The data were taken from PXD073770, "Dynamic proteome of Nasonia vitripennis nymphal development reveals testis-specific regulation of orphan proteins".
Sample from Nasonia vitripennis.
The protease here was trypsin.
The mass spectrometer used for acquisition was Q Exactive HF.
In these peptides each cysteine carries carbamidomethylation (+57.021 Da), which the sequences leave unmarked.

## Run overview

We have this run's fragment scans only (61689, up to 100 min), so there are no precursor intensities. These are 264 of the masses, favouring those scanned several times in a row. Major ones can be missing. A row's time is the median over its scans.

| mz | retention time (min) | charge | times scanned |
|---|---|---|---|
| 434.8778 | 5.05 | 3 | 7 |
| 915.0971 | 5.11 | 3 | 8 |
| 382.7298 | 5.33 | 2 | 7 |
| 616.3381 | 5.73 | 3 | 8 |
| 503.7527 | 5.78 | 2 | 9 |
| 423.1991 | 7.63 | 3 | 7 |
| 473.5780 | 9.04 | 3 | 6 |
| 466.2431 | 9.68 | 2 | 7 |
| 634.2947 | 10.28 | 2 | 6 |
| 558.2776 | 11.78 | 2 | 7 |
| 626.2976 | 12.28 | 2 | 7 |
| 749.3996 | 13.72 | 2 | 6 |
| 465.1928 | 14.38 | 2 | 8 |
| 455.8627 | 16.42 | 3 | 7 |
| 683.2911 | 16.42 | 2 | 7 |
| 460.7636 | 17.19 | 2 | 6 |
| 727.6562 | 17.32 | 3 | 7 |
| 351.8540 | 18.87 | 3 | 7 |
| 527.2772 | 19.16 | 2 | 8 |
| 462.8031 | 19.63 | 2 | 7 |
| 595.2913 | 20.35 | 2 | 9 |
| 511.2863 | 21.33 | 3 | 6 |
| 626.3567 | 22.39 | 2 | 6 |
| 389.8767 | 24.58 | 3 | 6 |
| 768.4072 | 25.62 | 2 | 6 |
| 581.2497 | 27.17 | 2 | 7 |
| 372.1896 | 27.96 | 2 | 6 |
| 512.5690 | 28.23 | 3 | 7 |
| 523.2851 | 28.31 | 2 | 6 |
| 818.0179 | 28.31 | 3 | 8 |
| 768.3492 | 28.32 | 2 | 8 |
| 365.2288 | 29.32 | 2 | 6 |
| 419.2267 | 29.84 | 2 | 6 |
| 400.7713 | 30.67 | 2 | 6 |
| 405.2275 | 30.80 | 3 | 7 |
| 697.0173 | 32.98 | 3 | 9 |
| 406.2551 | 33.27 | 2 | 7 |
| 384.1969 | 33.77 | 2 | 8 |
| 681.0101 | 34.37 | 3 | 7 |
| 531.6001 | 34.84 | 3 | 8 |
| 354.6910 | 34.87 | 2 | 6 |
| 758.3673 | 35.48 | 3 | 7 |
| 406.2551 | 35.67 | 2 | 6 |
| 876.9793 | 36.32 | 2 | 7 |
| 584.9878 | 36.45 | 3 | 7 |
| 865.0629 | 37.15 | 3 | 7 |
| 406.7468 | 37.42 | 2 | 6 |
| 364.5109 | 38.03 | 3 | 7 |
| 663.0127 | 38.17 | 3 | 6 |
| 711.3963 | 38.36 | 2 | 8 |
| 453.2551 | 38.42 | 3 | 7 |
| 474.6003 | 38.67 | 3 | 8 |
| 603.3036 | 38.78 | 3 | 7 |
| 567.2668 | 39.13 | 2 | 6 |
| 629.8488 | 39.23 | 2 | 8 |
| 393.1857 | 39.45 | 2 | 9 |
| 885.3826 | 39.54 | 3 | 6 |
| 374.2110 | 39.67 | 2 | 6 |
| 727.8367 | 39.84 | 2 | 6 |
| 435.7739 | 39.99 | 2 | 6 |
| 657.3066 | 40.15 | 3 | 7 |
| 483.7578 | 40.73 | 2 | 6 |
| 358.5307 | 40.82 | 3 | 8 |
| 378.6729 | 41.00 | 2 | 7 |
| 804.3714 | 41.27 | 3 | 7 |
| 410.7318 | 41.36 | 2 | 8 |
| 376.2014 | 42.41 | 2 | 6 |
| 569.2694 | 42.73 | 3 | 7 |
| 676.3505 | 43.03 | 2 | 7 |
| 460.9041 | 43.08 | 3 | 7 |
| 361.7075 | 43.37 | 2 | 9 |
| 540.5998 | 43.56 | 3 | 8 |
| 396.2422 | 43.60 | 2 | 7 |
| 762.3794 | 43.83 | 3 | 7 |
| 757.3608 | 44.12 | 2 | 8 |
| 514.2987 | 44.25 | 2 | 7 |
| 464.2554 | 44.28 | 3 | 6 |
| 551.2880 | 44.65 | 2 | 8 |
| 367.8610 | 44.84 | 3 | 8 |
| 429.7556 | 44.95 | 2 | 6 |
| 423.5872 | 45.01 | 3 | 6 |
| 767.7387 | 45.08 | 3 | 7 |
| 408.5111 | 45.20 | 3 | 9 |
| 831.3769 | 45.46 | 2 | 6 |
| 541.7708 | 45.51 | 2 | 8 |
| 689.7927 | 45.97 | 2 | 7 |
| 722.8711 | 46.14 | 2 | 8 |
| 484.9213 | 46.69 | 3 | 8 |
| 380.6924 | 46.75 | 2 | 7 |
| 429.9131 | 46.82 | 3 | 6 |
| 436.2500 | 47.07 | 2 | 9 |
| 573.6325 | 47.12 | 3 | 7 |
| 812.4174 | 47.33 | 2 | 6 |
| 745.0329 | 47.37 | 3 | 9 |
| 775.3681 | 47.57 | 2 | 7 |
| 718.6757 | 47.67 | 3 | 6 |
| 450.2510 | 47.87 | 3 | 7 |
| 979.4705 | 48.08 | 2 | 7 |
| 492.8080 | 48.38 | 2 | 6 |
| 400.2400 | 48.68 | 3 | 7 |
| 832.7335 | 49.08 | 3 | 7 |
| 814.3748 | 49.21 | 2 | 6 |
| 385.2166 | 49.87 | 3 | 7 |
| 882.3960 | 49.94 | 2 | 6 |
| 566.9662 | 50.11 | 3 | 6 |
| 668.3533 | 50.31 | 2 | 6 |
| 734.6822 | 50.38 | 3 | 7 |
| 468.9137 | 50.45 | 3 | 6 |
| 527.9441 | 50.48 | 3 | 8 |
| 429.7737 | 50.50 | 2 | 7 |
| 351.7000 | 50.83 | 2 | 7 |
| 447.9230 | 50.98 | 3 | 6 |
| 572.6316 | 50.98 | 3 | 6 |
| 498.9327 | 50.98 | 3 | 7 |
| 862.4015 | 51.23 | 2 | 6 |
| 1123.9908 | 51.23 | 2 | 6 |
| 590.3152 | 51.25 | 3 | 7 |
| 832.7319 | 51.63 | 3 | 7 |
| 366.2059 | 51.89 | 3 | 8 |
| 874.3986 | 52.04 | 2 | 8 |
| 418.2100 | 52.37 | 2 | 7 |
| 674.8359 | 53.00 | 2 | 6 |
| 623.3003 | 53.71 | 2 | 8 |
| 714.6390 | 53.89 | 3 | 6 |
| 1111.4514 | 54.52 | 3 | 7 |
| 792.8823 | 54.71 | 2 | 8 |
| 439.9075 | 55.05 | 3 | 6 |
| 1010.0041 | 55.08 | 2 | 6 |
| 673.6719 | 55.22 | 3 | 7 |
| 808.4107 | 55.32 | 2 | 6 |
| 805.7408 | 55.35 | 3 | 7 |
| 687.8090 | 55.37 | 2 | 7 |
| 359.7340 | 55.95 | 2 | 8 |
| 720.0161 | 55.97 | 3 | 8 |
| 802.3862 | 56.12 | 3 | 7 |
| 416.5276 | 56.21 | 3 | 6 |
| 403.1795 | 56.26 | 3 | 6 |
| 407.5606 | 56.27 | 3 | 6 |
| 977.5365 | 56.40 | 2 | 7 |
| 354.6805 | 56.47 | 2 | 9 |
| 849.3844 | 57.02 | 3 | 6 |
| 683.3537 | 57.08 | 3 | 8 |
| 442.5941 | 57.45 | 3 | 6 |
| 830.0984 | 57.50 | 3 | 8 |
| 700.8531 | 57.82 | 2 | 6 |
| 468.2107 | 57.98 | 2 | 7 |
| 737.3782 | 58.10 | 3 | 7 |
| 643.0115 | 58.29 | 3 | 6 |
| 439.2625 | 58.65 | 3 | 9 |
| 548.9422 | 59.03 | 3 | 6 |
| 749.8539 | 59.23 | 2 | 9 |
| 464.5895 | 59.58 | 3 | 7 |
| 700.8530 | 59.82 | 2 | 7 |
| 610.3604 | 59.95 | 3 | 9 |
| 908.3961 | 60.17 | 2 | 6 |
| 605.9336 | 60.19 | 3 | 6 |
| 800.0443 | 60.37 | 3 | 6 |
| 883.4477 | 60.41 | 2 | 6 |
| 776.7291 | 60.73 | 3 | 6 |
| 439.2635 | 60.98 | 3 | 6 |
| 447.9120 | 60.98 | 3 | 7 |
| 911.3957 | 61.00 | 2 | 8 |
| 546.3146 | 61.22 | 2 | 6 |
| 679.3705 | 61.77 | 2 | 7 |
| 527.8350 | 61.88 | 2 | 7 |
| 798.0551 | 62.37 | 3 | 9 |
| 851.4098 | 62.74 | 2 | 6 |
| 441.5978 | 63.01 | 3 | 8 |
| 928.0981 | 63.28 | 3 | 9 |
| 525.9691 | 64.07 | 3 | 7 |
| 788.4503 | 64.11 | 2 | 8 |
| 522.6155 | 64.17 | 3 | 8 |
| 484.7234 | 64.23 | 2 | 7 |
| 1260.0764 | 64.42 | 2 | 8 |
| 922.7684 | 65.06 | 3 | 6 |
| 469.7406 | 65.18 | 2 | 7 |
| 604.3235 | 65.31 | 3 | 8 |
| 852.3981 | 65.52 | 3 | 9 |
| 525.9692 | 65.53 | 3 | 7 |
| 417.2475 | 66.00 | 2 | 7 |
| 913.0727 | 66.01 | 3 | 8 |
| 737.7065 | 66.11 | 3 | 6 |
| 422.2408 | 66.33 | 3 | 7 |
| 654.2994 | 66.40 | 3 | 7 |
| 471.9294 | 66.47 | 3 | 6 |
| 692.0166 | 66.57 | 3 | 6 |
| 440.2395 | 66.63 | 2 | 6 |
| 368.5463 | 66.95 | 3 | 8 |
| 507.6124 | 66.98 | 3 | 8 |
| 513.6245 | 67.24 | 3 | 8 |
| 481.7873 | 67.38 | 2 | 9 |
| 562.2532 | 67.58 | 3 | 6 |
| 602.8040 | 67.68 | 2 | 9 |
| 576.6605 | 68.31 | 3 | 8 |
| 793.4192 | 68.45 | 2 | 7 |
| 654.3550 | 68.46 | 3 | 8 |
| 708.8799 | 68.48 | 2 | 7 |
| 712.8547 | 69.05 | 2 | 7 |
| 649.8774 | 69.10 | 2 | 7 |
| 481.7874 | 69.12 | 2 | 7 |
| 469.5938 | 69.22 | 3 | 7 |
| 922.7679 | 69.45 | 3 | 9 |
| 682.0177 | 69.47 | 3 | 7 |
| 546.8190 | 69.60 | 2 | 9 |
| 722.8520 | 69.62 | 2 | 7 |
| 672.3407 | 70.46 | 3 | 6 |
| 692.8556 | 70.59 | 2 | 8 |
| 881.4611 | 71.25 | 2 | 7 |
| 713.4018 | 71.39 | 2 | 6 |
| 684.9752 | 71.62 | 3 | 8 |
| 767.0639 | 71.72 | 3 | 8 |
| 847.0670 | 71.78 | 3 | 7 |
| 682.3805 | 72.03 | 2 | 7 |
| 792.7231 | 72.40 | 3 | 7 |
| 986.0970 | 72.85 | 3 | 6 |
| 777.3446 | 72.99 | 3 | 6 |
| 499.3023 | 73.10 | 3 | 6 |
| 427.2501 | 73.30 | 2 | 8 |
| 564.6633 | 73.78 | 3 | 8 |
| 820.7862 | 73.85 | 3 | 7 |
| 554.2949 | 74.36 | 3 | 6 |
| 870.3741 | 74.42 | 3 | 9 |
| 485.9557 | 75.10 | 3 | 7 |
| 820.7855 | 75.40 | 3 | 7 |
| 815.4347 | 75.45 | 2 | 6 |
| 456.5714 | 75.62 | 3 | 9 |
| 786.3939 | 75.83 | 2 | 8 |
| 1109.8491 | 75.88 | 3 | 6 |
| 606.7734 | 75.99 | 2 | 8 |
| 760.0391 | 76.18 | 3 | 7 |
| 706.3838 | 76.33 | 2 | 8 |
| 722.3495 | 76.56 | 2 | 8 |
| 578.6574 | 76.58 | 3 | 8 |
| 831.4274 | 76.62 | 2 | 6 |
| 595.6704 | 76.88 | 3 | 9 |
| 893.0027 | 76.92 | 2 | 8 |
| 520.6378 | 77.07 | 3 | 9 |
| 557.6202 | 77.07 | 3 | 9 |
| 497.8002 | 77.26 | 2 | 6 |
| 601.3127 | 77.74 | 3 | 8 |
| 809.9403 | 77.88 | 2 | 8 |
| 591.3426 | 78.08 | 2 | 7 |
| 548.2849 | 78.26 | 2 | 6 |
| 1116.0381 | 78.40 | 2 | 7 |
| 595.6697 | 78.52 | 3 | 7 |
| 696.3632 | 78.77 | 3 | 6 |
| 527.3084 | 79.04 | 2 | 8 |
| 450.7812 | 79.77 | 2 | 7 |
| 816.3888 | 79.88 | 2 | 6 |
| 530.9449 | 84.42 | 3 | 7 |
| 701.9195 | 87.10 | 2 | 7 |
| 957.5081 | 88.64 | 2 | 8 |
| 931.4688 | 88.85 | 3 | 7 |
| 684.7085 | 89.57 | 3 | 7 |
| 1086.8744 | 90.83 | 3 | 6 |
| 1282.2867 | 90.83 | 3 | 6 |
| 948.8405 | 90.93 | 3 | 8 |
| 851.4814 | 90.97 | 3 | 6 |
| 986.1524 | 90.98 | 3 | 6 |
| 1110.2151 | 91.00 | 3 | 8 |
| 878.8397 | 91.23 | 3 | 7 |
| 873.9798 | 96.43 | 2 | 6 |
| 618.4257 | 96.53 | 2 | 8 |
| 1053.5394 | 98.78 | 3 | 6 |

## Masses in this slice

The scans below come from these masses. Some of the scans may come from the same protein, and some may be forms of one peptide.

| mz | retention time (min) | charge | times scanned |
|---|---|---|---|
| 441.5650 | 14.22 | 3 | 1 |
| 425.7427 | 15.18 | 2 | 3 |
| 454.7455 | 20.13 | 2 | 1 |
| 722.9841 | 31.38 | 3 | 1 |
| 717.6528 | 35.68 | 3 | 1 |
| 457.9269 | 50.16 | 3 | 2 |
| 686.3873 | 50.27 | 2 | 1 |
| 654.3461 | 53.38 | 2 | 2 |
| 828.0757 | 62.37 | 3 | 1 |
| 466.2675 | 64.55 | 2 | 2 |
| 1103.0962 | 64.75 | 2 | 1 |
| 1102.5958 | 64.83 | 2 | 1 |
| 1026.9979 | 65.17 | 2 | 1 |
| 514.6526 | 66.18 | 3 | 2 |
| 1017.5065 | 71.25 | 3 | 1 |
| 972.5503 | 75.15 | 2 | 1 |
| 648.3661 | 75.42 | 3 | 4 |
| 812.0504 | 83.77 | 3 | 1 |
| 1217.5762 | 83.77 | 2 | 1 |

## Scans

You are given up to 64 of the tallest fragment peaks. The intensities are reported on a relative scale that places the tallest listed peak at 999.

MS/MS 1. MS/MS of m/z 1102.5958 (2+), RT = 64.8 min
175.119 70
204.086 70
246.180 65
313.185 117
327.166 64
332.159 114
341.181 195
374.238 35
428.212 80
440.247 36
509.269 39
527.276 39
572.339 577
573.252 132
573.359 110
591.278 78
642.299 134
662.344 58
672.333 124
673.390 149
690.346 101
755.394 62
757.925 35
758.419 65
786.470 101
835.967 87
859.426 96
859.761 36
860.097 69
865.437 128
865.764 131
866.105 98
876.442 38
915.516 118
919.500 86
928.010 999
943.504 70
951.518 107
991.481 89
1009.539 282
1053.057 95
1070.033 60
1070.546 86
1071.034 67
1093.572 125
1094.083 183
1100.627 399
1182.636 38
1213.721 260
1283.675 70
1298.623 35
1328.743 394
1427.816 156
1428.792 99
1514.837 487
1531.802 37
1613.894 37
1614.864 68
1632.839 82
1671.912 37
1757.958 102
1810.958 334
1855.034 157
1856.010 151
Assigned peaks: 246.180 -> y(2)+ +VK; 374.238 -> y(3)+ +Q; 572.339 -> y(5)+ +PT; 673.390 -> y(6)+ +T; 786.470 -> y(7)+ +L; 915.516 -> y(8)+ +E; 1100.627 -> y(10)+ +GK; 1213.721 -> y(11)+ +I; 1328.743 -> y(12)+ +D; 1427.816 -> y(13)+ +V; 1514.837 -> y(14)+ +S; 757.925 -> y(14)++; 1613.894 -> y(15)+ +V; 835.967 -> y(16)++ +G; 1757.958 -> y(17)+ +S; 1855.034 -> y(18)+ +P; 928.010 -> y(18)++; 1009.539 -> y(19)++ +Y; 1053.057 -> y(20)++ +S; 591.278 -> b(6)+; 690.346 -> b(7)+ +V; 876.442 -> b(9)+ +SV; 991.481 -> b(10)+ +D; 1531.802 -> b(15)+; 1632.839 -> b(16)+ +T; 865.437 -> b(17)++ +P; 919.500 -> y(18)-NH3++; 332.159 -> b(3)-H2O+; 672.333 -> b(7)-H2O+; 1093.572 -> parent-H2O++; 1094.083 -> parent-NH3++; 327.166 -> int PTQ; 341.181 -> int PSGV; 428.212 -> int TPTQ
Candidate sequences:
1. VSYPSGVSVDIGKELTPTQVK (confidence 0.99)
Source protein: Uncharacterized protein (100117585, A0A7M7G3Y8)

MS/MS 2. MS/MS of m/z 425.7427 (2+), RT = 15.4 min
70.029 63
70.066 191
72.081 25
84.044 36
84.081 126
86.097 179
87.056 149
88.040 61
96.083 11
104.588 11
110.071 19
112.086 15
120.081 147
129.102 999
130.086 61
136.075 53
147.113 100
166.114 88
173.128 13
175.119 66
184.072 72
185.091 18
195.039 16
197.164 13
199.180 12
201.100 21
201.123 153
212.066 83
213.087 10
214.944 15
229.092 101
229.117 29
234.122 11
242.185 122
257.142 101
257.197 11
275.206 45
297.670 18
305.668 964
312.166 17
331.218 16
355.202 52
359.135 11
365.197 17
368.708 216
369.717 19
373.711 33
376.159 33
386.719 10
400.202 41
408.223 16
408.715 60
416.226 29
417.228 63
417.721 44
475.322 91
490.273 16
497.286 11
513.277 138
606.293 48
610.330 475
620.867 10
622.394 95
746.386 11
Assigned peaks: 147.113 -> y(1)+ +K; 275.206 -> y(2)+ +K; 475.322 -> y(4)+ +SI; 622.394 -> y(5)+ +F; 229.092 -> b(2)+ +NN; 376.159 -> b(3)+ +F; 129.102 -> y(1)-H2O+; 130.086 -> y(1)-NH3+; 257.197 -> y(2)-H2O+; 212.066 -> b(2)-NH3+; 359.135 -> b(3)-NH3+; 87.056 -> a(1)+; 201.100 -> a(2)+; 417.228 -> parent-NH3++; 84.081 -> imm. K-NH3; 86.097 -> imm. L/I; 120.081 -> imm. F
Candidate sequences:
1. NNFSIKK (confidence 0.85)
Source protein: Uncharacterized protein (100117585, A0A7M7G3Y8)

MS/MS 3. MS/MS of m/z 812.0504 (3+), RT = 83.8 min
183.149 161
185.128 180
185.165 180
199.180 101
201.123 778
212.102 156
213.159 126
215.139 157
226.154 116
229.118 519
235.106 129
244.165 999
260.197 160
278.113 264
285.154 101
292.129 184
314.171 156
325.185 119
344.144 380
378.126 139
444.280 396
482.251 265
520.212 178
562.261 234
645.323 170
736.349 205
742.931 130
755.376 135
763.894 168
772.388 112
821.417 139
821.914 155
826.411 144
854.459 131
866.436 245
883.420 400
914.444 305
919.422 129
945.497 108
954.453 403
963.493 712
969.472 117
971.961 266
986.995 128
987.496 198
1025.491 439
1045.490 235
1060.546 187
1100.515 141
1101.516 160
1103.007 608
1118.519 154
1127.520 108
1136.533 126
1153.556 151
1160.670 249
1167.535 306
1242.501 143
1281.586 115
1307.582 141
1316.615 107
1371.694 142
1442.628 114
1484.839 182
Assigned peaks: 244.165 -> y(2)+ +PK; 736.349 -> y(6)+; 883.420 -> y(7)+ +F; 954.453 -> y(8)+ +A; 1025.491 -> y(9)+ +A; 1153.556 -> y(10)+ +Q; 1316.615 -> y(11)+ +Y; 278.113 -> b(2)+ +YN; 562.261 -> b(5)+ +LGN; 772.388 -> b(7)+ +PI; 987.496 -> b(10)+ +AGS; 1118.519 -> b(11)+ +M; 1281.586 -> b(12)+ +Y; 226.154 -> y(2)-H2O+; 1136.533 -> y(10)-NH3+; 1127.520 -> y(21)-NH3++; 755.376 -> b(7)-NH3+; 826.411 -> b(8)-NH3+; 969.472 -> b(10)-H2O+; 1100.515 -> b(11)-H2O+; 285.154 -> int NLG; 325.185 -> int NPI; 378.126 -> int FDD; 1101.516 -> b(11)-H2O+ 13C
Candidate sequences:
1. YNLGNPIAGSMYQAAFDDYVPK (confidence 0.99)
Source protein: Uncharacterized protein (100117585, A0A7M7G3Y8)

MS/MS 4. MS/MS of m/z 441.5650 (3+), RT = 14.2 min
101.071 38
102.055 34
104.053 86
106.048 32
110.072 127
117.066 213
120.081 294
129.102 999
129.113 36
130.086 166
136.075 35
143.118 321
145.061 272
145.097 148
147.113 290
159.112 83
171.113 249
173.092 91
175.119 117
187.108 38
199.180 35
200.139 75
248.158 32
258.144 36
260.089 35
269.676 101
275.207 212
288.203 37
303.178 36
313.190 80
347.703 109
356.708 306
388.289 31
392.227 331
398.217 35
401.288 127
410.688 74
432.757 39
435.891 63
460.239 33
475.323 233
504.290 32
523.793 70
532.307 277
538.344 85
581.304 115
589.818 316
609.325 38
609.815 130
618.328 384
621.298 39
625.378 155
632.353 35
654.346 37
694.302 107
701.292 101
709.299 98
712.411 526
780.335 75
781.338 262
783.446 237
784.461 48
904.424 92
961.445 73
Against scan 2, the neutral mass is about 472.20 Da heavier. Recurring here: that scan's y(1)+, y(2)+ and y(4)+. Shifted by that mass: scan 2's b(2)+ to 701.292 (b(7)+ here).
Assigned peaks: 147.113 -> y(1)+ +K; 275.207 -> y(2)+ +K; 388.289 -> y(3)+ +I; 475.323 -> y(4)+ +S; 532.307 -> y(9)++; 589.818 -> y(10)++ +D; 618.328 -> y(11)++ +G; 145.061 -> b(2)+ +SG; 260.089 -> b(3)+ +D; 701.292 -> b(7)+; 129.102 -> y(1)-H2O+; 130.086 -> y(1)-NH3+; 523.793 -> y(9)-NH3++; 581.304 -> y(10)-NH3++; 609.325 -> y(11)-H2O++; 609.815 -> y(11)-NH3++; 117.066 -> a(2)+; 435.891 -> parent-NH3+++; 120.081 -> imm. F; 129.113 -> imm. R
Candidate sequences:
1. SGDGRNNFSIKK (confidence 0.99)
Source protein: Uncharacterized protein (100117585, A0A7M7G3Y8)
Further peaks fit a co-eluting peptide: VASSHIIR, 2+, precursor 441.76. Ions: 171.113 -> b(2)+; 175.119 -> y(1)+; 258.144 -> b(3)+; 288.203 -> y(2)+; 401.288 -> y(3)+; 538.344 -> y(4)+; 625.378 -> y(5)+; 712.411 -> y(6)+; 783.446 -> y(7)+

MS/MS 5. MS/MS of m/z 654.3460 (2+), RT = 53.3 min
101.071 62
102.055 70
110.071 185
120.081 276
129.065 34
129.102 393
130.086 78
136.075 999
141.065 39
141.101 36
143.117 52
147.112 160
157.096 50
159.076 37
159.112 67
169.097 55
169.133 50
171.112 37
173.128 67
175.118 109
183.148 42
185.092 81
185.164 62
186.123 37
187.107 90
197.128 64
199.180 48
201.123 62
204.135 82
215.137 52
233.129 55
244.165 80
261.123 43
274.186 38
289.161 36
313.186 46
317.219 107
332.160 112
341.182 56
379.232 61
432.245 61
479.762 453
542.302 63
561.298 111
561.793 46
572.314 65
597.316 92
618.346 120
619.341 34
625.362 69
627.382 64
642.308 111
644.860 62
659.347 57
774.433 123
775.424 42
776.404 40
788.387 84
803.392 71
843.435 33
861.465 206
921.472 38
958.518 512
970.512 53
Compared with scan 1, the neutral mass is about 896.50 Da lighter. Shifted by that mass: scan 1's y(11)+ to 317.219 (y(3)+ here), y(12)+ to 432.245 (y(4)+ here), y(14)+ to 618.346 (y(6)+ here), y(17)+ to 861.465 (y(9)+ here), y(18)+ to 958.518 (y(10)+ here).
Assigned peaks: 147.112 -> y(1)+ +K; 204.135 -> y(2)+ +G; 317.219 -> y(3)+ +I; 432.245 -> y(4)+ +D; 618.346 -> y(6)+ +SV; 774.433 -> y(8)+ +GV; 861.465 -> y(9)+ +S; 958.518 -> y(10)+ +P; 479.762 -> y(10)++; 561.298 -> y(11)++ +Y; 187.107 -> b(2)+ +VS; 129.102 -> y(1)-H2O+; 130.086 -> y(1)-NH3+; 186.123 -> y(2)-H2O+; 169.097 -> b(2)-H2O+; 332.160 -> b(3)-H2O+; 159.112 -> a(2)+; 143.117 -> int IG-CO; 157.096 -> int GV; 171.112 -> int IG; 185.092 -> int PS; 233.129 -> int YP-CO; 261.123 -> int YP; 341.182 -> int PSGV; 136.075 -> imm. Y
Candidate sequences:
1. VSYPSGVSVDIGK (confidence 0.99)
Source protein: Uncharacterized protein (100117585, A0A7M7G3Y8)

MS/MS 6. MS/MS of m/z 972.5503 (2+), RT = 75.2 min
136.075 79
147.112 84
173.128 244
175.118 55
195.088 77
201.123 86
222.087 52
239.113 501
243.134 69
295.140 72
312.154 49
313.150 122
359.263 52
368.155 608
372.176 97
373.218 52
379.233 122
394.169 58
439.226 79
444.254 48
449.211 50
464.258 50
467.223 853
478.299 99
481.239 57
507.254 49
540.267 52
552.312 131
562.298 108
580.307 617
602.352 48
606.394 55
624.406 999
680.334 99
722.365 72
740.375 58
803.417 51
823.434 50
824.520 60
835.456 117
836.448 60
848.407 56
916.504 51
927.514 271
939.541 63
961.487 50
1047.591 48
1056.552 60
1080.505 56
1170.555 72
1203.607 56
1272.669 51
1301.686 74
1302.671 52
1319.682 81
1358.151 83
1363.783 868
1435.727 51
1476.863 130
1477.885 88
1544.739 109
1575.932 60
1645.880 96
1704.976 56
Assigned peaks: 147.112 -> y(1)+ +K; 359.263 -> y(3)+ +IV; 624.406 -> y(6)+ +PPA; 824.520 -> y(8)+ +TV; 939.541 -> y(9)+ +D; 1363.783 -> y(13)+; 1476.863 -> y(14)+ +I; 1575.932 -> y(15)+ +V; 1704.976 -> y(16)+ +E; 239.113 -> b(2)+ +TH; 368.155 -> b(3)+ +E; 467.223 -> b(4)+ +V; 580.307 -> b(5)+ +I; 1319.682 -> b(12)+; 449.211 -> b(4)-H2O+; 562.298 -> b(5)-H2O+; 439.226 -> a(4)+; 552.312 -> a(5)+; 173.128 -> int TV-CO; 201.123 -> int TV; 312.154 -> int PDV; 379.233 -> int PPAI; 478.299 -> int PPAIV; 540.267 -> int PDVID
Candidate sequences:
1. THEVIPDVIDTVPPAIVK selected as M+1 (confidence 0.99)
Source protein: Uncharacterized protein (100117585, A0A7M7G3Y8)

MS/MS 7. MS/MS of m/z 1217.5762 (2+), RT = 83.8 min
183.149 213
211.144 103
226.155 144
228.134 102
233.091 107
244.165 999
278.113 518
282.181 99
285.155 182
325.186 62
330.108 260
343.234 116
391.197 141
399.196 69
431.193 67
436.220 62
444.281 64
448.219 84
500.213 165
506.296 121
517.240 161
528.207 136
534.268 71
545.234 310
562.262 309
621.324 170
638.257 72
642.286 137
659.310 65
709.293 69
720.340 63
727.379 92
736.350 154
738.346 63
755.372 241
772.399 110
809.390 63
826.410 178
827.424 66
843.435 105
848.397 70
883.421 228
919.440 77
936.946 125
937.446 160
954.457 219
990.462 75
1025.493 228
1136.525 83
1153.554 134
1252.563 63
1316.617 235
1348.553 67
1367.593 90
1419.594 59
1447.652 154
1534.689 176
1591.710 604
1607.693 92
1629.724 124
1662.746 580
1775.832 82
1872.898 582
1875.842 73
Same neutral mass as scan 3, in a different charge state and at about the same time. Shared peaks include that scan's b(7)+, y(2)+, y(6)+, y(7)+, y(8)+, y(9)+, y(10)+ and y(11)+.
Assigned peaks: 244.165 -> y(2)+ +PK; 343.234 -> y(3)+ +V; 506.296 -> y(4)+ +Y; 621.324 -> y(5)+ +D; 736.350 -> y(6)+ +D; 883.421 -> y(7)+ +F; 954.457 -> y(8)+ +A; 1025.493 -> y(9)+ +A; 1153.554 -> y(10)+ +Q; 1316.617 -> y(11)+ +Y; 1447.652 -> y(12)+ +M; 1534.689 -> y(13)+ +S; 1591.710 -> y(14)+ +G; 1662.746 -> y(15)+ +A; 1775.832 -> y(16)+ +I; 1872.898 -> y(17)+ +P; 936.946 -> y(17)++; 278.113 -> b(2)+ +YN; 391.197 -> b(3)+ +L; 448.219 -> b(4)+ +G; 562.262 -> b(5)+ +N; 659.310 -> b(6)+ +P; 772.399 -> b(7)+ +I; 843.435 -> b(8)+ +A; 226.155 -> y(2)-H2O+; 1136.525 -> y(10)-NH3+; 431.193 -> b(4)-NH3+; 545.234 -> b(5)-NH3+; 642.286 -> b(6)-NH3+; 755.372 -> b(7)-NH3+; 826.410 -> b(8)-NH3+; 534.268 -> a(5)+; 183.149 -> int PI-CO; 211.144 -> int PI; 228.134 -> int NL; 282.181 -> int PIA; 285.155 -> int NLG; 325.186 -> int NPI; 399.196 -> int NLGN; 937.446 -> y(17)++ 13C
Candidate sequences:
1. YNLGNPIAGSMYQAAFDDYVPK (confidence 0.99)
Source protein: Uncharacterized protein (100117585, A0A7M7G3Y8)

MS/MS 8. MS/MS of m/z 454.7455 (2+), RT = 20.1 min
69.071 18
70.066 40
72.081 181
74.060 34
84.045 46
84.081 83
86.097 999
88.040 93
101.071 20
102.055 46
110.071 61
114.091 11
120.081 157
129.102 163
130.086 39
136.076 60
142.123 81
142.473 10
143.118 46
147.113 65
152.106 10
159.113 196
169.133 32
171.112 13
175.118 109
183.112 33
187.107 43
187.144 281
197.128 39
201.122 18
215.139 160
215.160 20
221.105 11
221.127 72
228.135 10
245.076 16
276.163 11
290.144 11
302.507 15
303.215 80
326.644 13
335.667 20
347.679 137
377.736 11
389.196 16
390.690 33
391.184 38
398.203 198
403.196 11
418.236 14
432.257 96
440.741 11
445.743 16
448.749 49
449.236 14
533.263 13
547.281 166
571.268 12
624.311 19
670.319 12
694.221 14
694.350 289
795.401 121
Assigned peaks: 175.118 -> y(1)+ +R; 303.215 -> y(2)+ +K; 432.257 -> y(3)+ +E; 547.281 -> y(4)+ +D; 694.350 -> y(5)+ +F; 347.679 -> y(5)++; 795.401 -> y(6)+ +T; 398.203 -> y(6)++; 215.139 -> b(2)+ +IT; 389.196 -> y(6)-H2O++; 197.128 -> b(2)-H2O+; 187.144 -> a(2)+; 445.743 -> parent-H2O++; 245.076 -> int DE; 74.060 -> imm. T; 84.045 -> imm. E-H2O; 84.081 -> imm. K-NH3; 86.097 -> imm. L/I; 88.040 -> imm. D; 102.055 -> imm. E; 120.081 -> imm. F
Candidate sequences:
1. ITFDEKR (confidence 0.99)
Source protein: Uncharacterized protein (100117585, A0A7M7G3Y8)

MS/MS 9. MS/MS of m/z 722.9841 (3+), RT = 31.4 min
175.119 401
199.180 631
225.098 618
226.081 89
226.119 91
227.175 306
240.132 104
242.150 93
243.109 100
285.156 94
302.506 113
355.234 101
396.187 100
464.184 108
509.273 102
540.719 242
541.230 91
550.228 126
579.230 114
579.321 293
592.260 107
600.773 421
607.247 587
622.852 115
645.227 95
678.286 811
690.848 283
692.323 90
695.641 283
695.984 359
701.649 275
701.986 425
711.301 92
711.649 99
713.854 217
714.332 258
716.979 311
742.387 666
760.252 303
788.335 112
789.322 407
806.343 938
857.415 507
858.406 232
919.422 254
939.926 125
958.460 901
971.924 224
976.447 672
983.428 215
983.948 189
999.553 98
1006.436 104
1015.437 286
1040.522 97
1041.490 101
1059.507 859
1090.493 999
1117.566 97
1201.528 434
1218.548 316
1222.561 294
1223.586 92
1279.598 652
Assigned peaks: 175.119 -> y(1)+ +R; 579.321 -> y(4)+ +YLQ; 742.387 -> y(5)+ +Y; 857.415 -> y(6)+ +D; 958.460 -> y(7)+ +T; 1059.507 -> y(8)+ +T; 1222.561 -> y(9)+ +Y; 1279.598 -> y(10)+ +G; 971.924 -> y(16)++; 1015.437 -> y(17)++ +S; 225.098 -> b(2)+ +HS; 645.227 -> b(6)+; 760.252 -> b(7)+ +D; 1041.490 -> y(8)-H2O+; 939.926 -> y(16)-CH4SO++; 1006.436 -> y(17)-H2O++; 464.184 -> b(9)-H2O++; 701.649 -> parent-CH4SO+++; 716.979 -> parent-H2O+++; 701.986 -> parent-CH4SO+++ 13C
Candidate sequences:
1. HSGM(+15.99)SEDKGYTTDYYLQR (confidence 0.99)
Source protein: Uncharacterized protein (A0A7M7QMN3)
Further peaks fit a co-eluting peptide: LLQNGIQAGGCGEK, 2+, precursor 722.86. Ions: 227.175 -> b(2)+; 355.234 -> b(3)+; 550.228 -> y(5)+; 607.247 -> y(6)+; 678.286 -> y(7)+; 806.343 -> y(8)+; 919.422 -> y(9)+; 976.447 -> y(10)+; 1090.493 -> y(11)+; 1218.548 -> y(12)+

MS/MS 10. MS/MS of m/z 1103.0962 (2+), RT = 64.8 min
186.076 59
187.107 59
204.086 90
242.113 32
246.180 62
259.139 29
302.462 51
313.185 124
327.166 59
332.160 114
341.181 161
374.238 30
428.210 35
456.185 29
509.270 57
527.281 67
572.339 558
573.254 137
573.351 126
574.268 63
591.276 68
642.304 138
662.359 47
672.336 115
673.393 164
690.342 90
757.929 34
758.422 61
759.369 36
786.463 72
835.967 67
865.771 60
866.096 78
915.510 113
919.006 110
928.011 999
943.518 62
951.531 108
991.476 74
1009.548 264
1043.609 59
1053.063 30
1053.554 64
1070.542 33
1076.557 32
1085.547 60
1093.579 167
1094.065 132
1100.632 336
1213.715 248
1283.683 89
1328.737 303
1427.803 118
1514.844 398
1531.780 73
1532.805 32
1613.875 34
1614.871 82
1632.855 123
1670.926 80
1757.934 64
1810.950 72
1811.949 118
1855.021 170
Assigned peaks: 246.180 -> y(2)+ +VK; 374.238 -> y(3)+ +Q; 572.339 -> y(5)+ +PT; 673.393 -> y(6)+ +T; 786.463 -> y(7)+ +L; 915.510 -> y(8)+ +E; 1043.609 -> y(9)+ +K; 1100.632 -> y(10)+ +G; 1213.715 -> y(11)+ +I; 1328.737 -> y(12)+ +D; 1427.803 -> y(13)+ +V; 1514.844 -> y(14)+ +S; 757.929 -> y(14)++; 1670.926 -> y(16)+ +GV; 835.967 -> y(16)++; 1757.934 -> y(17)+ +S; 1855.021 -> y(18)+ +P; 928.011 -> y(18)++; 1009.548 -> y(19)++ +Y; 1053.063 -> y(20)++ +S; 187.107 -> b(2)+ +VS; 591.276 -> b(6)+; 690.342 -> b(7)+ +V; 991.476 -> b(10)+ +SVD; 1531.780 -> b(15)+; 1632.855 -> b(16)+ +T; 919.006 -> y(18)-H2O++; 332.160 -> b(3)-H2O+; 672.336 -> b(7)-H2O+; 759.369 -> b(8)-H2O+; 1093.579 -> parent-H2O++; 1094.065 -> parent-NH3++; 242.113 -> int PSG; 327.166 -> int PTQ; 341.181 -> int PSGV; 428.210 -> int TPTQ; 527.281 -> int PSGVSV
Candidate sequences:
1. VSYPSGVSVDIGKELTPTQVK selected as M+1 (confidence 0.99)
Source protein: Uncharacterized protein (100117585, A0A7M7G3Y8)

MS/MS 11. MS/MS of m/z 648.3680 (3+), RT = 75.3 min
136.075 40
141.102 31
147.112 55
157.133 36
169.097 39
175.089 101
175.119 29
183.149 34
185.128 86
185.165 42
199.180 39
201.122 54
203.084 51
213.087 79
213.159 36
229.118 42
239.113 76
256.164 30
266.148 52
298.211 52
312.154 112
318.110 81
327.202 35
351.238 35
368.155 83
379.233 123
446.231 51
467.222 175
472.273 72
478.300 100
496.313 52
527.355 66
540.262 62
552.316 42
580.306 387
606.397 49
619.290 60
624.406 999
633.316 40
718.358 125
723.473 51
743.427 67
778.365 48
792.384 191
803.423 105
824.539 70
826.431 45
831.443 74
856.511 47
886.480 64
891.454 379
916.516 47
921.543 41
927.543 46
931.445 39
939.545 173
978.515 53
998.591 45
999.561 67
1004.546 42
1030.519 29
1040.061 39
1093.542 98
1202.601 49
Assigned peaks: 147.112 -> y(1)+ +K; 527.355 -> y(5)+; 624.406 -> y(6)+ +P; 723.473 -> y(7)+ +V; 939.545 -> y(9)+ +DT; 239.113 -> b(2)+ +TH; 368.155 -> b(3)+ +E; 467.222 -> b(4)+ +V; 580.306 -> b(5)+ +I; 792.384 -> b(7)+ +PD; 891.454 -> b(8)+ +V; 446.231 -> b(8)++; 1004.546 -> b(9)+ +I; 921.543 -> y(9)-H2O+; 1202.601 -> b(11)-H2O+; 552.316 -> a(5)+; 141.102 -> int PA-CO; 157.133 -> int AI-CO; 169.097 -> int PA; 185.128 -> int AI; 185.165 -> int VI-CO; 201.122 -> int TV; 213.087 -> int PD; 213.159 -> int VI; 229.118 -> int EV; 266.148 -> int PPA; 312.154 -> int PDV; 379.233 -> int PPAI; 478.300 -> int PPAIV; 540.262 -> int PDVID
Candidate sequences:
1. THEVIPDVIDTVPPAIVK (confidence 0.99)
Source protein: Uncharacterized protein (100117585, A0A7M7G3Y8)

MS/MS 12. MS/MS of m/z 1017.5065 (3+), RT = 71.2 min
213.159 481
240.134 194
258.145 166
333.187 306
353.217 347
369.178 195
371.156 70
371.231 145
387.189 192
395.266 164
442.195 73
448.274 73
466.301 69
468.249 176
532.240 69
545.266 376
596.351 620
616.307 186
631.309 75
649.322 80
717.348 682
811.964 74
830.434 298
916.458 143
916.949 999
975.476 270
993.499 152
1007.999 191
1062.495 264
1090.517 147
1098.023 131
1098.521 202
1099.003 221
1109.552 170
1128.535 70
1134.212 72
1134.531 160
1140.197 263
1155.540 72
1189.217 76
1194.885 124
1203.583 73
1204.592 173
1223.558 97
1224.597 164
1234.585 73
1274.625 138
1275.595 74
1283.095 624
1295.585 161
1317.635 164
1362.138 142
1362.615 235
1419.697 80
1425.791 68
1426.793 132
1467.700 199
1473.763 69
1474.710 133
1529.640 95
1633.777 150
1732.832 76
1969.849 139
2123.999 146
Assigned peaks: no ion series assigned
Candidate sequences: unassigned

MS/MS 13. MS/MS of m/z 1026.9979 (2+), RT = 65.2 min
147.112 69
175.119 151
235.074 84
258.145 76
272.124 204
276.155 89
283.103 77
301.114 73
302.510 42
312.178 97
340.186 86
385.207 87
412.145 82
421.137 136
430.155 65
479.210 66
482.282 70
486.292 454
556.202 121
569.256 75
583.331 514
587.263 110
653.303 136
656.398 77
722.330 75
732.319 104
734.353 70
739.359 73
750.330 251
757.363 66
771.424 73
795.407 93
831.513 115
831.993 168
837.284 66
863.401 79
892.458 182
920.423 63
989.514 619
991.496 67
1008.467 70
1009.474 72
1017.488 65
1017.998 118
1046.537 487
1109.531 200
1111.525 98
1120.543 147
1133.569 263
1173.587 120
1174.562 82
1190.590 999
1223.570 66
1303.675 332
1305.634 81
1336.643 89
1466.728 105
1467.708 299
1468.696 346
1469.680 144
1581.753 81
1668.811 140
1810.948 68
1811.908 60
Assigned peaks: 175.119 -> y(1)+ +R; 312.178 -> y(2)+ +H; 482.282 -> y(4)+ +GL; 583.331 -> y(5)+ +T; 795.407 -> y(7)+ +PD; 892.458 -> y(8)+ +P; 989.514 -> y(9)+ +P; 1046.537 -> y(10)+ +G; 1133.569 -> y(11)+ +S; 1190.590 -> y(12)+ +G; 1303.675 -> y(13)+ +I; 1466.728 -> y(14)+ +Y; 1581.753 -> y(15)+ +D; 1668.811 -> y(16)+ +S; 272.124 -> b(3)+ +GDV; 385.207 -> b(4)+ +L; 587.263 -> b(6)+ +SD; 750.330 -> b(7)+ +Y; 920.423 -> b(9)+ +IG; 569.256 -> b(6)-H2O+; 732.319 -> b(7)-H2O+; 722.330 -> a(7)+; 1017.998 -> parent-H2O++; 258.145 -> int IGS; 479.210 -> int LSDY
Candidate sequences:
1. GDVLSDYIGSGPPPDTGLHR (confidence 0.90)
Source protein: Uncharacterized protein (100117585, A0A7M7G3Y8)

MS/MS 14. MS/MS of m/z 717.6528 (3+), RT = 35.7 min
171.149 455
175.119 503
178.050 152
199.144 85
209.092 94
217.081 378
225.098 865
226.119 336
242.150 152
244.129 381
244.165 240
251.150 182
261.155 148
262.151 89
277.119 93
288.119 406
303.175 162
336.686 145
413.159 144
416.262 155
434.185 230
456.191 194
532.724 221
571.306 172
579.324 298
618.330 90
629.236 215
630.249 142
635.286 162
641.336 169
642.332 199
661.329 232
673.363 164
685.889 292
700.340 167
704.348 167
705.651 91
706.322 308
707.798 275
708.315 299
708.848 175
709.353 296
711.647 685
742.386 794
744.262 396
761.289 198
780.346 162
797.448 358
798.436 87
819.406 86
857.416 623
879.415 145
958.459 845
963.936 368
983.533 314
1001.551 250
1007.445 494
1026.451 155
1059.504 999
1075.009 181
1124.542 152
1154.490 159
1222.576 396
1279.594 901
Relative to scan 9, this peptide measures about 15.99 Da lighter. Shared peaks include scan 9's y(1)+, y(4)+, y(5)+, y(6)+, y(7)+, y(8)+, y(9)+ and y(10)+. Shifted by that mass, divided by the ion's charge: scan 9's b(6)+ to 629.236, b(7)+ to 744.262, y(16)++ to 963.936, y(17)++ to 1007.445.
Assigned peaks: 175.119 -> y(1)+ +R; 303.175 -> y(2)+ +Q; 416.262 -> y(3)+ +L; 579.324 -> y(4)+ +Y; 742.386 -> y(5)+ +Y; 857.416 -> y(6)+ +D; 958.459 -> y(7)+ +T; 1059.504 -> y(8)+ +T; 1222.576 -> y(9)+ +Y; 1279.594 -> y(10)+ +G; 704.348 -> y(11)++ +K; 963.936 -> y(16)++; 1007.445 -> y(17)++ +S; 225.098 -> b(2)+ +HS; 413.159 -> b(4)+ +GM; 629.236 -> b(6)+ +SE; 744.262 -> b(7)+ +D; 456.191 -> b(9)-H2O++; 711.647 -> parent-H2O+++; 217.081 -> int SE; 242.150 -> int LQ; 244.129 -> int DK
Candidate sequences:
1. HSGMSEDKGYTTDYYLQR (confidence 0.99)
Source protein: Uncharacterized protein (A0A7M7QMN3)

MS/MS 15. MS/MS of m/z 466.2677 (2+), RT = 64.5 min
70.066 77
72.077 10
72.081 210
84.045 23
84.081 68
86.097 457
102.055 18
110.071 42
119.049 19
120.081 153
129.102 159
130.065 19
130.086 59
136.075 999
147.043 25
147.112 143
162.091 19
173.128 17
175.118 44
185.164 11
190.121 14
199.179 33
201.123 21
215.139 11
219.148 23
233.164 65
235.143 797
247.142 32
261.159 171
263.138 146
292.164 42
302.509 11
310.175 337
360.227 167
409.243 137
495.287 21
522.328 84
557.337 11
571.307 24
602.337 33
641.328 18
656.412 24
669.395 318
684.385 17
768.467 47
Assigned peaks: 147.112 -> y(1)+ +K; 310.175 -> y(2)+ +Y; 409.243 -> y(3)+ +V; 522.328 -> y(4)+ +L; 669.395 -> y(5)+ +F; 768.467 -> y(6)+ +V; 263.138 -> b(2)+ +YV; 129.102 -> y(1)-H2O+; 130.086 -> y(1)-NH3+; 292.164 -> y(2)-H2O+; 235.143 -> a(2)+; 219.148 -> int VF-CO; 233.164 -> int FL-CO; 247.142 -> int VF; 261.159 -> int FL; 360.227 -> int VFL; 72.081 -> imm. V; 84.081 -> imm. K-NH3; 86.097 -> imm. L/I; 120.081 -> imm. F; 136.075 -> imm. Y
Candidate sequences:
1. YVFLVYK (confidence 0.99)
Source protein: Uncharacterized protein (100117585, A0A7M7G3Y8)

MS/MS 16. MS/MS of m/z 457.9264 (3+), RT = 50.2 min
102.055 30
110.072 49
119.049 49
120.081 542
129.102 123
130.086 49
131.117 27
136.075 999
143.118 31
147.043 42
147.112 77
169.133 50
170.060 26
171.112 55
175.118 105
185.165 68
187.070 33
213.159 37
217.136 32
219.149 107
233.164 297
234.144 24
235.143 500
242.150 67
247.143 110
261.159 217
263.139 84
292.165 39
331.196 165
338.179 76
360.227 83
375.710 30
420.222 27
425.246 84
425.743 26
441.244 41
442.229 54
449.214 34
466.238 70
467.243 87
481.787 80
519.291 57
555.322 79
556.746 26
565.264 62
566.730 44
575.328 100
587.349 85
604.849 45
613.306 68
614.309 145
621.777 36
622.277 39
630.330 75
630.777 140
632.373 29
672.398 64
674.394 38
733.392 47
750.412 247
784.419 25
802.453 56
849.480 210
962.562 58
Against scan 15, the neutral mass is about 440.24 Da heavier. Recurring here: that scan's b(2)+ and y(1)+. Shifted by that mass: scan 15's y(2)+ to 750.412 (y(6)+ here), y(3)+ to 849.480 (y(7)+ here), y(4)+ to 962.562 (y(8)+ here).
Assigned peaks: 147.112 -> y(1)+ +K; 234.144 -> y(2)+ +S; 331.196 -> y(3)+ +P; 587.349 -> y(5)+ +KQ; 750.412 -> y(6)+ +Y; 375.710 -> y(6)++; 849.480 -> y(7)+ +V; 425.246 -> y(7)++; 962.562 -> y(8)+ +L; 481.787 -> y(8)++; 555.322 -> y(9)++ +F; 604.849 -> y(10)++ +V; 263.139 -> b(2)+ +YV; 129.102 -> y(1)-H2O+; 130.086 -> y(1)-NH3+; 441.244 -> y(4)-H2O+; 442.229 -> y(4)-NH3+; 733.392 -> y(6)-NH3+; 235.143 -> a(2)+; 185.165 -> int LV-CO; 213.159 -> int LV; 219.149 -> int VF-CO; 233.164 -> int FL-CO; 247.143 -> int VF; 261.159 -> int FL; 292.165 -> int YK; 360.227 -> int VFL; 420.222 -> int YKQ; 519.291 -> int VYKQ; 120.081 -> imm. F; 136.075 -> imm. Y
Candidate sequences:
1. YVFLVYKQPSK (confidence 0.99)
Source protein: Uncharacterized protein (100117585, A0A7M7G3Y8)

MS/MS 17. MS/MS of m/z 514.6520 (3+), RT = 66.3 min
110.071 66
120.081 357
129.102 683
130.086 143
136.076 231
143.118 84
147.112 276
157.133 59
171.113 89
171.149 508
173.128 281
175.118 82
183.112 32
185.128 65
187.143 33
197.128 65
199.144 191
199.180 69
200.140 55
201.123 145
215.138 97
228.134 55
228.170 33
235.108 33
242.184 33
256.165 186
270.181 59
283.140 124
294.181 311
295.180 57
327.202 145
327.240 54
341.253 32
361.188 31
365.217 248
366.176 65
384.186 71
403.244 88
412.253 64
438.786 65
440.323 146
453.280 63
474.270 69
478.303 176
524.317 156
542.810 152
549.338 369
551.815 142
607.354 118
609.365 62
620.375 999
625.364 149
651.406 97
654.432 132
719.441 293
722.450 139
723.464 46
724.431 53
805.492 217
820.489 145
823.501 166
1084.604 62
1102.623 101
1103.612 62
Assigned peaks: 147.112 -> y(1)+ +K; 294.181 -> y(2)+ +F; 365.217 -> y(3)+ +A; 183.112 -> y(3)++; 478.303 -> y(4)+ +I; 549.338 -> y(5)+ +A; 620.375 -> y(6)+ +A; 719.441 -> y(7)+ +V; 820.489 -> y(8)+ +T; 1102.623 -> y(12)+; 551.815 -> y(12)++; 199.144 -> b(2)+ +VV; 327.240 -> b(3)+ +K; 440.323 -> b(4)+ +L; 722.450 -> b(8)+; 823.501 -> b(9)+ +T; 412.253 -> b(9)++; 129.102 -> y(1)-H2O+; 130.086 -> y(1)-NH3+; 1084.604 -> y(12)-H2O+; 542.810 -> y(12)-H2O++; 805.492 -> b(9)-H2O+; 403.244 -> b(9)-H2O++; 453.280 -> b(10)-NH3++; 524.317 -> b(12)-NH3++; 171.149 -> a(2)+; 143.118 -> int VA-CO; 157.133 -> int AI-CO; 171.113 -> int VA; 173.128 -> int TV-CO; 185.128 -> int AI; 201.123 -> int TV; 228.170 -> int VK; 242.184 -> int KL; 256.165 -> int AAI; 283.140 -> int PGGA; 327.202 -> int AAIA; 341.253 -> int VKL; 384.186 -> int PGGAT; 120.081 -> imm. F
Candidate sequences:
1. VVKLPGGATVAAIAFK (confidence 0.99)
Source protein: Uncharacterized protein (A0A7M7QMN3)

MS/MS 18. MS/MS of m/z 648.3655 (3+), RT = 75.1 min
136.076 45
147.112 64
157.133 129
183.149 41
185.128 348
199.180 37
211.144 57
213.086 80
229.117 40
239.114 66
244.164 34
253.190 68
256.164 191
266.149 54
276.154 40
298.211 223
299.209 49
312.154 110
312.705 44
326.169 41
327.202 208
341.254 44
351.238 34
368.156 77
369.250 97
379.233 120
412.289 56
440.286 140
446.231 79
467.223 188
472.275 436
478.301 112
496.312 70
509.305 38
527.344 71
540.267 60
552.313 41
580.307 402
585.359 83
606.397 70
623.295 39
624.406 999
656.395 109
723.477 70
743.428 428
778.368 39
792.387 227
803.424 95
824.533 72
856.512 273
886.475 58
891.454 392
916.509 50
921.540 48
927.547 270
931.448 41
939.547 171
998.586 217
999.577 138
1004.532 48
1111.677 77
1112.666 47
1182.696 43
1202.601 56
The same precursor as scan 11 and at about the same time. Shared peaks include that scan's b(7)+, b(8)+, b(8)++, b(9)+, y(1)+, y(6)+, y(7)+ and y(9)+.
Assigned peaks: 147.112 -> y(1)+ +K; 624.406 -> y(6)+; 312.705 -> y(6)++; 723.477 -> y(7)+ +V; 939.547 -> y(9)+ +DT; 239.114 -> b(2)+ +TH; 368.156 -> b(3)+ +E; 467.223 -> b(4)+ +V; 580.307 -> b(5)+ +I; 792.387 -> b(7)+ +PD; 891.454 -> b(8)+ +V; 446.231 -> b(8)++; 1004.532 -> b(9)+ +I; 341.254 -> y(3)-H2O+; 412.289 -> y(4)-H2O+; 1202.601 -> b(11)-H2O+; 552.313 -> a(5)+; 266.149 -> int PPA; 312.154 -> int PDV; 326.169 -> int IPD; 379.233 -> int PPAI; 478.301 -> int PPAIV; 540.267 -> int PDVID
Candidate sequences:
1. THEVIPDVIDTVPPAIVK (confidence 0.99)
Source protein: Uncharacterized protein (100117585, A0A7M7G3Y8)

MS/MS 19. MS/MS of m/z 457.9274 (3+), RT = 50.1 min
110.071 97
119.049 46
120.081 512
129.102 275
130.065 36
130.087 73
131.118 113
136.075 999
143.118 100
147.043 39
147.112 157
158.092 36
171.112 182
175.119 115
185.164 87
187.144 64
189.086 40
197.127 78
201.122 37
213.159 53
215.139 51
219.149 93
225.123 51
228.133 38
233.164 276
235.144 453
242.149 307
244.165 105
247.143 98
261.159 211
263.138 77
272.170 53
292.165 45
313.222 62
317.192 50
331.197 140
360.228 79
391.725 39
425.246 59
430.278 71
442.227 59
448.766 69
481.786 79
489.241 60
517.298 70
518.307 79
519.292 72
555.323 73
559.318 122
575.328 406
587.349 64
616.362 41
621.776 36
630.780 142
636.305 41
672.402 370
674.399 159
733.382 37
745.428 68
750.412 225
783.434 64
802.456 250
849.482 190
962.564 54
Same precursor as scan 16 and at about the same time. Recurring here: that scan's y(3)+, y(5)+, y(6)+, y(7)+, y(7)++, y(8)+, y(8)++ and y(9)++.
Assigned peaks: 147.112 -> y(1)+ +K; 331.197 -> y(3)+ +PS; 587.349 -> y(5)+ +KQ; 750.412 -> y(6)+ +Y; 849.482 -> y(7)+ +V; 425.246 -> y(7)++; 962.564 -> y(8)+ +L; 481.786 -> y(8)++; 555.323 -> y(9)++ +F; 263.138 -> b(2)+ +YV; 129.102 -> y(1)-H2O+; 130.087 -> y(1)-NH3+; 442.227 -> y(4)-NH3+; 733.382 -> y(6)-NH3+; 235.144 -> a(2)+; 360.228 -> int VFL; 519.292 -> int VYKQ; 120.081 -> imm. F; 136.075 -> imm. Y
Candidate sequences:
1. YVFLVYKQPSK (confidence 0.99)
Source protein: Uncharacterized protein (100117585, A0A7M7G3Y8)
Further peaks fit a co-eluting peptide: LQLEIAAR, 2+, precursor 457.28. Ions: 175.119 -> y(1)+; 242.149 -> b(2)+; 317.192 -> y(3)+; 430.278 -> y(4)+; 559.318 -> y(5)+; 672.402 -> y(6)+

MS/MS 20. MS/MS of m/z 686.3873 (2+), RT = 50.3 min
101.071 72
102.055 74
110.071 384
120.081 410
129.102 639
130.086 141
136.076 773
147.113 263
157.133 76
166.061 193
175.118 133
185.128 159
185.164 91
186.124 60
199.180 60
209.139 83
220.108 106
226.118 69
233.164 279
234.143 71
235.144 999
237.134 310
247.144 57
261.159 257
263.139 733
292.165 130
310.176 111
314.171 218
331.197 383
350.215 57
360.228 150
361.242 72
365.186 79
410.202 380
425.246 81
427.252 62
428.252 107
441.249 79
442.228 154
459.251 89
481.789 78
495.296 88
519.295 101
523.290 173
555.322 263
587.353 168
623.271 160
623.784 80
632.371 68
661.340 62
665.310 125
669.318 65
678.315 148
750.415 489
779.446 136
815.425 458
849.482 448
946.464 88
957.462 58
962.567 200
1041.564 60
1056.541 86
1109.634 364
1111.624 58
Same neutral mass as scan 19, in a different charge state and at about the same time. The peaks in common include that scan's y(3)+, y(5)+, y(6)+, y(7)+, y(7)++, y(8)+, y(8)++ and y(9)++.
Assigned peaks: 147.113 -> y(1)+ +K; 234.143 -> y(2)+ +S; 331.197 -> y(3)+ +P; 459.251 -> y(4)+ +Q; 587.353 -> y(5)+ +K; 750.415 -> y(6)+ +Y; 849.482 -> y(7)+ +V; 425.246 -> y(7)++; 962.567 -> y(8)+ +L; 481.789 -> y(8)++; 1109.634 -> y(9)+ +F; 555.322 -> y(9)++; 263.139 -> b(2)+ +YV; 410.202 -> b(3)+ +F; 523.290 -> b(4)+ +L; 1041.564 -> b(8)+; 129.102 -> y(1)-H2O+; 130.086 -> y(1)-NH3+; 314.171 -> y(3)-NH3+; 441.249 -> y(4)-H2O+; 442.228 -> y(4)-NH3+; 235.144 -> a(2)+; 495.296 -> a(4)+; 226.118 -> int QP; 233.164 -> int FL-CO; 247.144 -> int VF; 261.159 -> int FL; 292.165 -> int YK; 360.228 -> int VFL; 519.295 -> int VYKQ; 101.071 -> imm. Q; 120.081 -> imm. F; 136.076 -> imm. Y
Candidate sequences:
1. YVFLVYKQPSK (confidence 0.99)
Source protein: Uncharacterized protein (100117585, A0A7M7G3Y8)

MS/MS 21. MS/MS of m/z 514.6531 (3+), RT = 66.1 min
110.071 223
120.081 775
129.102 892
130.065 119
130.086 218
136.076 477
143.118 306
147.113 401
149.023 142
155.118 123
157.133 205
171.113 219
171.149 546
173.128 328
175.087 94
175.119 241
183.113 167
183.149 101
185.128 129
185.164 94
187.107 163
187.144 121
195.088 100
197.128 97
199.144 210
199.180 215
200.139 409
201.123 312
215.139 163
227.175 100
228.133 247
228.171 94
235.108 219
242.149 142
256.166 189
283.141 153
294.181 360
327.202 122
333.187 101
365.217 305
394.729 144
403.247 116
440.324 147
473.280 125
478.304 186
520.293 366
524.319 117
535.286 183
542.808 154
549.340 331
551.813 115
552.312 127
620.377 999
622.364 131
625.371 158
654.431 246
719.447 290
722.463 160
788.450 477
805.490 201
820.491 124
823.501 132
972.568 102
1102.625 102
The same precursor as scan 17 and at about the same time. The peaks in common include scan 17's y(3)++, y(4)+, y(5)+, y(6)+, y(7)+, y(8)+, y(12)+ and y(12)++.
Assigned peaks: 147.113 -> y(1)+ +K; 294.181 -> y(2)+ +F; 365.217 -> y(3)+ +A; 183.113 -> y(3)++; 478.304 -> y(4)+ +I; 549.340 -> y(5)+ +A; 620.377 -> y(6)+ +A; 719.447 -> y(7)+ +V; 820.491 -> y(8)+ +T; 1102.625 -> y(12)+; 551.813 -> y(12)++; 199.144 -> b(2)+ +VV; 440.324 -> b(4)+ +KL; 722.463 -> b(8)+; 823.501 -> b(9)+ +T; 129.102 -> y(1)-H2O+; 130.086 -> y(1)-NH3+; 542.808 -> y(12)-H2O++; 155.118 -> b(3)-H2O++; 805.490 -> b(9)-H2O+; 403.247 -> b(9)-H2O++; 524.319 -> b(12)-NH3++; 171.149 -> a(2)+; 143.118 -> int VA-CO; 157.133 -> int AI-CO; 171.113 -> int VA; 173.128 -> int TV-CO; 185.128 -> int AI; 201.123 -> int TV; 228.171 -> int VK; 242.149 -> int VAA; 256.166 -> int AAI; 283.141 -> int PGGA; 327.202 -> int AAIA; 120.081 -> imm. F; 552.312 -> y(12)++ 13C
Candidate sequences:
1. VVKLPGGATVAAIAFK (confidence 0.99)
Source protein: Uncharacterized protein (A0A7M7QMN3)

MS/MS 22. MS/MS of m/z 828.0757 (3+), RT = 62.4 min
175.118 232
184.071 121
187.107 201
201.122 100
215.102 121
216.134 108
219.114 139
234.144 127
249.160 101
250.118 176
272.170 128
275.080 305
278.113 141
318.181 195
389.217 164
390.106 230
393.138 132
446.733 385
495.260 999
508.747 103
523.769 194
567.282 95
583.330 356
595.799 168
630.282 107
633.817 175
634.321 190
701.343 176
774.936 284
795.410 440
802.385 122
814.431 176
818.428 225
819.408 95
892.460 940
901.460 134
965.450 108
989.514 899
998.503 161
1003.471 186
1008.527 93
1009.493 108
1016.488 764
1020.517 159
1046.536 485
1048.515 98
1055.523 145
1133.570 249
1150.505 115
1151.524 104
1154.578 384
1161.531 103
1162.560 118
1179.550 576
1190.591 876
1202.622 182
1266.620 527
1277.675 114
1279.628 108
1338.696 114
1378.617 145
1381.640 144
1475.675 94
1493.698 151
Against scan 13, the neutral mass is about 429.22 Da heavier. The peaks in common include that scan's y(1)+, y(5)+, y(7)+, y(8)+, y(9)+, y(10)+, y(11)+ and y(12)+. Shifted by that mass: scan 13's b(3)+ to 701.343 (b(7)+ here), b(4)+ to 814.431 (b(8)+ here), b(6)+ to 1016.488 (b(10)+ here), b(7)+ to 1179.550 (b(11)+ here).
Assigned peaks: 175.118 -> y(1)+ +R; 583.330 -> y(5)+; 795.410 -> y(7)+ +PD; 892.460 -> y(8)+ +P; 446.733 -> y(8)++; 989.514 -> y(9)+ +P; 495.260 -> y(9)++; 1046.536 -> y(10)+ +G; 523.769 -> y(10)++; 1133.570 -> y(11)+ +S; 567.282 -> y(11)++; 1190.591 -> y(12)+ +G; 595.799 -> y(12)++; 215.102 -> b(2)+ +DV; 701.343 -> b(7)+; 814.431 -> b(8)+ +L; 901.460 -> b(9)+ +S; 1016.488 -> b(10)+ +D; 508.747 -> b(10)++; 1179.550 -> b(11)+ +Y; 1493.698 -> b(15)+; 1161.531 -> b(11)-H2O+; 187.107 -> a(2)+; 201.122 -> int LS; 216.134 -> int SK
Candidate sequences:
1. DVSKGDVLSDYIGSGPPPDTGLHR (confidence 0.99)
Source protein: Uncharacterized protein (100117585, A0A7M7G3Y8)
Further peaks fit a co-eluting peptide: NCDPNGPLM(+15.99)MYISK, 2+, precursor 828.36. Ions: 234.144 -> y(2)+; 275.080 -> b(2)+; 390.106 -> b(3)+; 998.503 -> y(8)+; 1055.523 -> y(9)+; 1266.620 -> y(11)+; 1381.640 -> y(12)+

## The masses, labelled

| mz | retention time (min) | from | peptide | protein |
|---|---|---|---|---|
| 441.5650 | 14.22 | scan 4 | SGDGRNNFSIKK | Uncharacterized protein (A0A7M7G3Y8) |
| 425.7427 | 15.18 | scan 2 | NNFSIKK | Uncharacterized protein (A0A7M7G3Y8) |
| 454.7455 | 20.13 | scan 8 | ITFDEKR | Uncharacterized protein (A0A7M7G3Y8) |
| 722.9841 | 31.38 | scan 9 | HSGM(+15.99)SEDKGYTTDYYLQR | Uncharacterized protein (A0A7M7QMN3) |
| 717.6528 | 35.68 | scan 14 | HSGMSEDKGYTTDYYLQR | Uncharacterized protein (A0A7M7QMN3) |
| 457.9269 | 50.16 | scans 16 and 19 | YVFLVYKQPSK | Uncharacterized protein (A0A7M7G3Y8) |
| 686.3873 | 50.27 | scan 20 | YVFLVYKQPSK | Uncharacterized protein (A0A7M7G3Y8) |
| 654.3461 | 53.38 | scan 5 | VSYPSGVSVDIGK | Uncharacterized protein (A0A7M7G3Y8) |
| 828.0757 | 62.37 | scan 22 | DVSKGDVLSDYIGSGPPPDTGLHR | Uncharacterized protein (A0A7M7G3Y8) |
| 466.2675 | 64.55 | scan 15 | YVFLVYK | Uncharacterized protein (A0A7M7G3Y8) |
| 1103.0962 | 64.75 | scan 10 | VSYPSGVSVDIGKELTPTQVK selected as M+1 | Uncharacterized protein (A0A7M7G3Y8) |
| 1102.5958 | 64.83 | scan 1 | VSYPSGVSVDIGKELTPTQVK | Uncharacterized protein (A0A7M7G3Y8) |
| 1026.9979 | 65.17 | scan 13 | GDVLSDYIGSGPPPDTGLHR | Uncharacterized protein (A0A7M7G3Y8) |
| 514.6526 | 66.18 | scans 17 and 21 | VVKLPGGATVAAIAFK | Uncharacterized protein (A0A7M7QMN3) |
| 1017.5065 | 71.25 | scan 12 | unlabelled | - |
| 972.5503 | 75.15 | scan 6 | THEVIPDVIDTVPPAIVK selected as M+1 | Uncharacterized protein (A0A7M7G3Y8) |
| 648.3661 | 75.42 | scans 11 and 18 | THEVIPDVIDTVPPAIVK | Uncharacterized protein (A0A7M7G3Y8) |
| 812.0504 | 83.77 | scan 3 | YNLGNPIAGSMYQAAFDDYVPK | Uncharacterized protein (A0A7M7G3Y8) |
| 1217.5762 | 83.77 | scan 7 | YNLGNPIAGSMYQAAFDDYVPK | Uncharacterized protein (A0A7M7G3Y8) |

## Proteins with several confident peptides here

- Scans 1, 2, 3, 4, 5, 6, 7, 8, 10, 11, 13, 15, 16, 18, 19, 20 and 22: 11 peptides of Uncharacterized protein (100117585, A0A7M7G3Y8). These scans cover residues 34-72, 119-160, 165-176 and 181-202 of its 209 residues.
- Scans 9, 14, 17 and 21: 2 peptides of Uncharacterized protein (A0A7M7QMN3). These scans cover residues 328-361 of its 424 residues.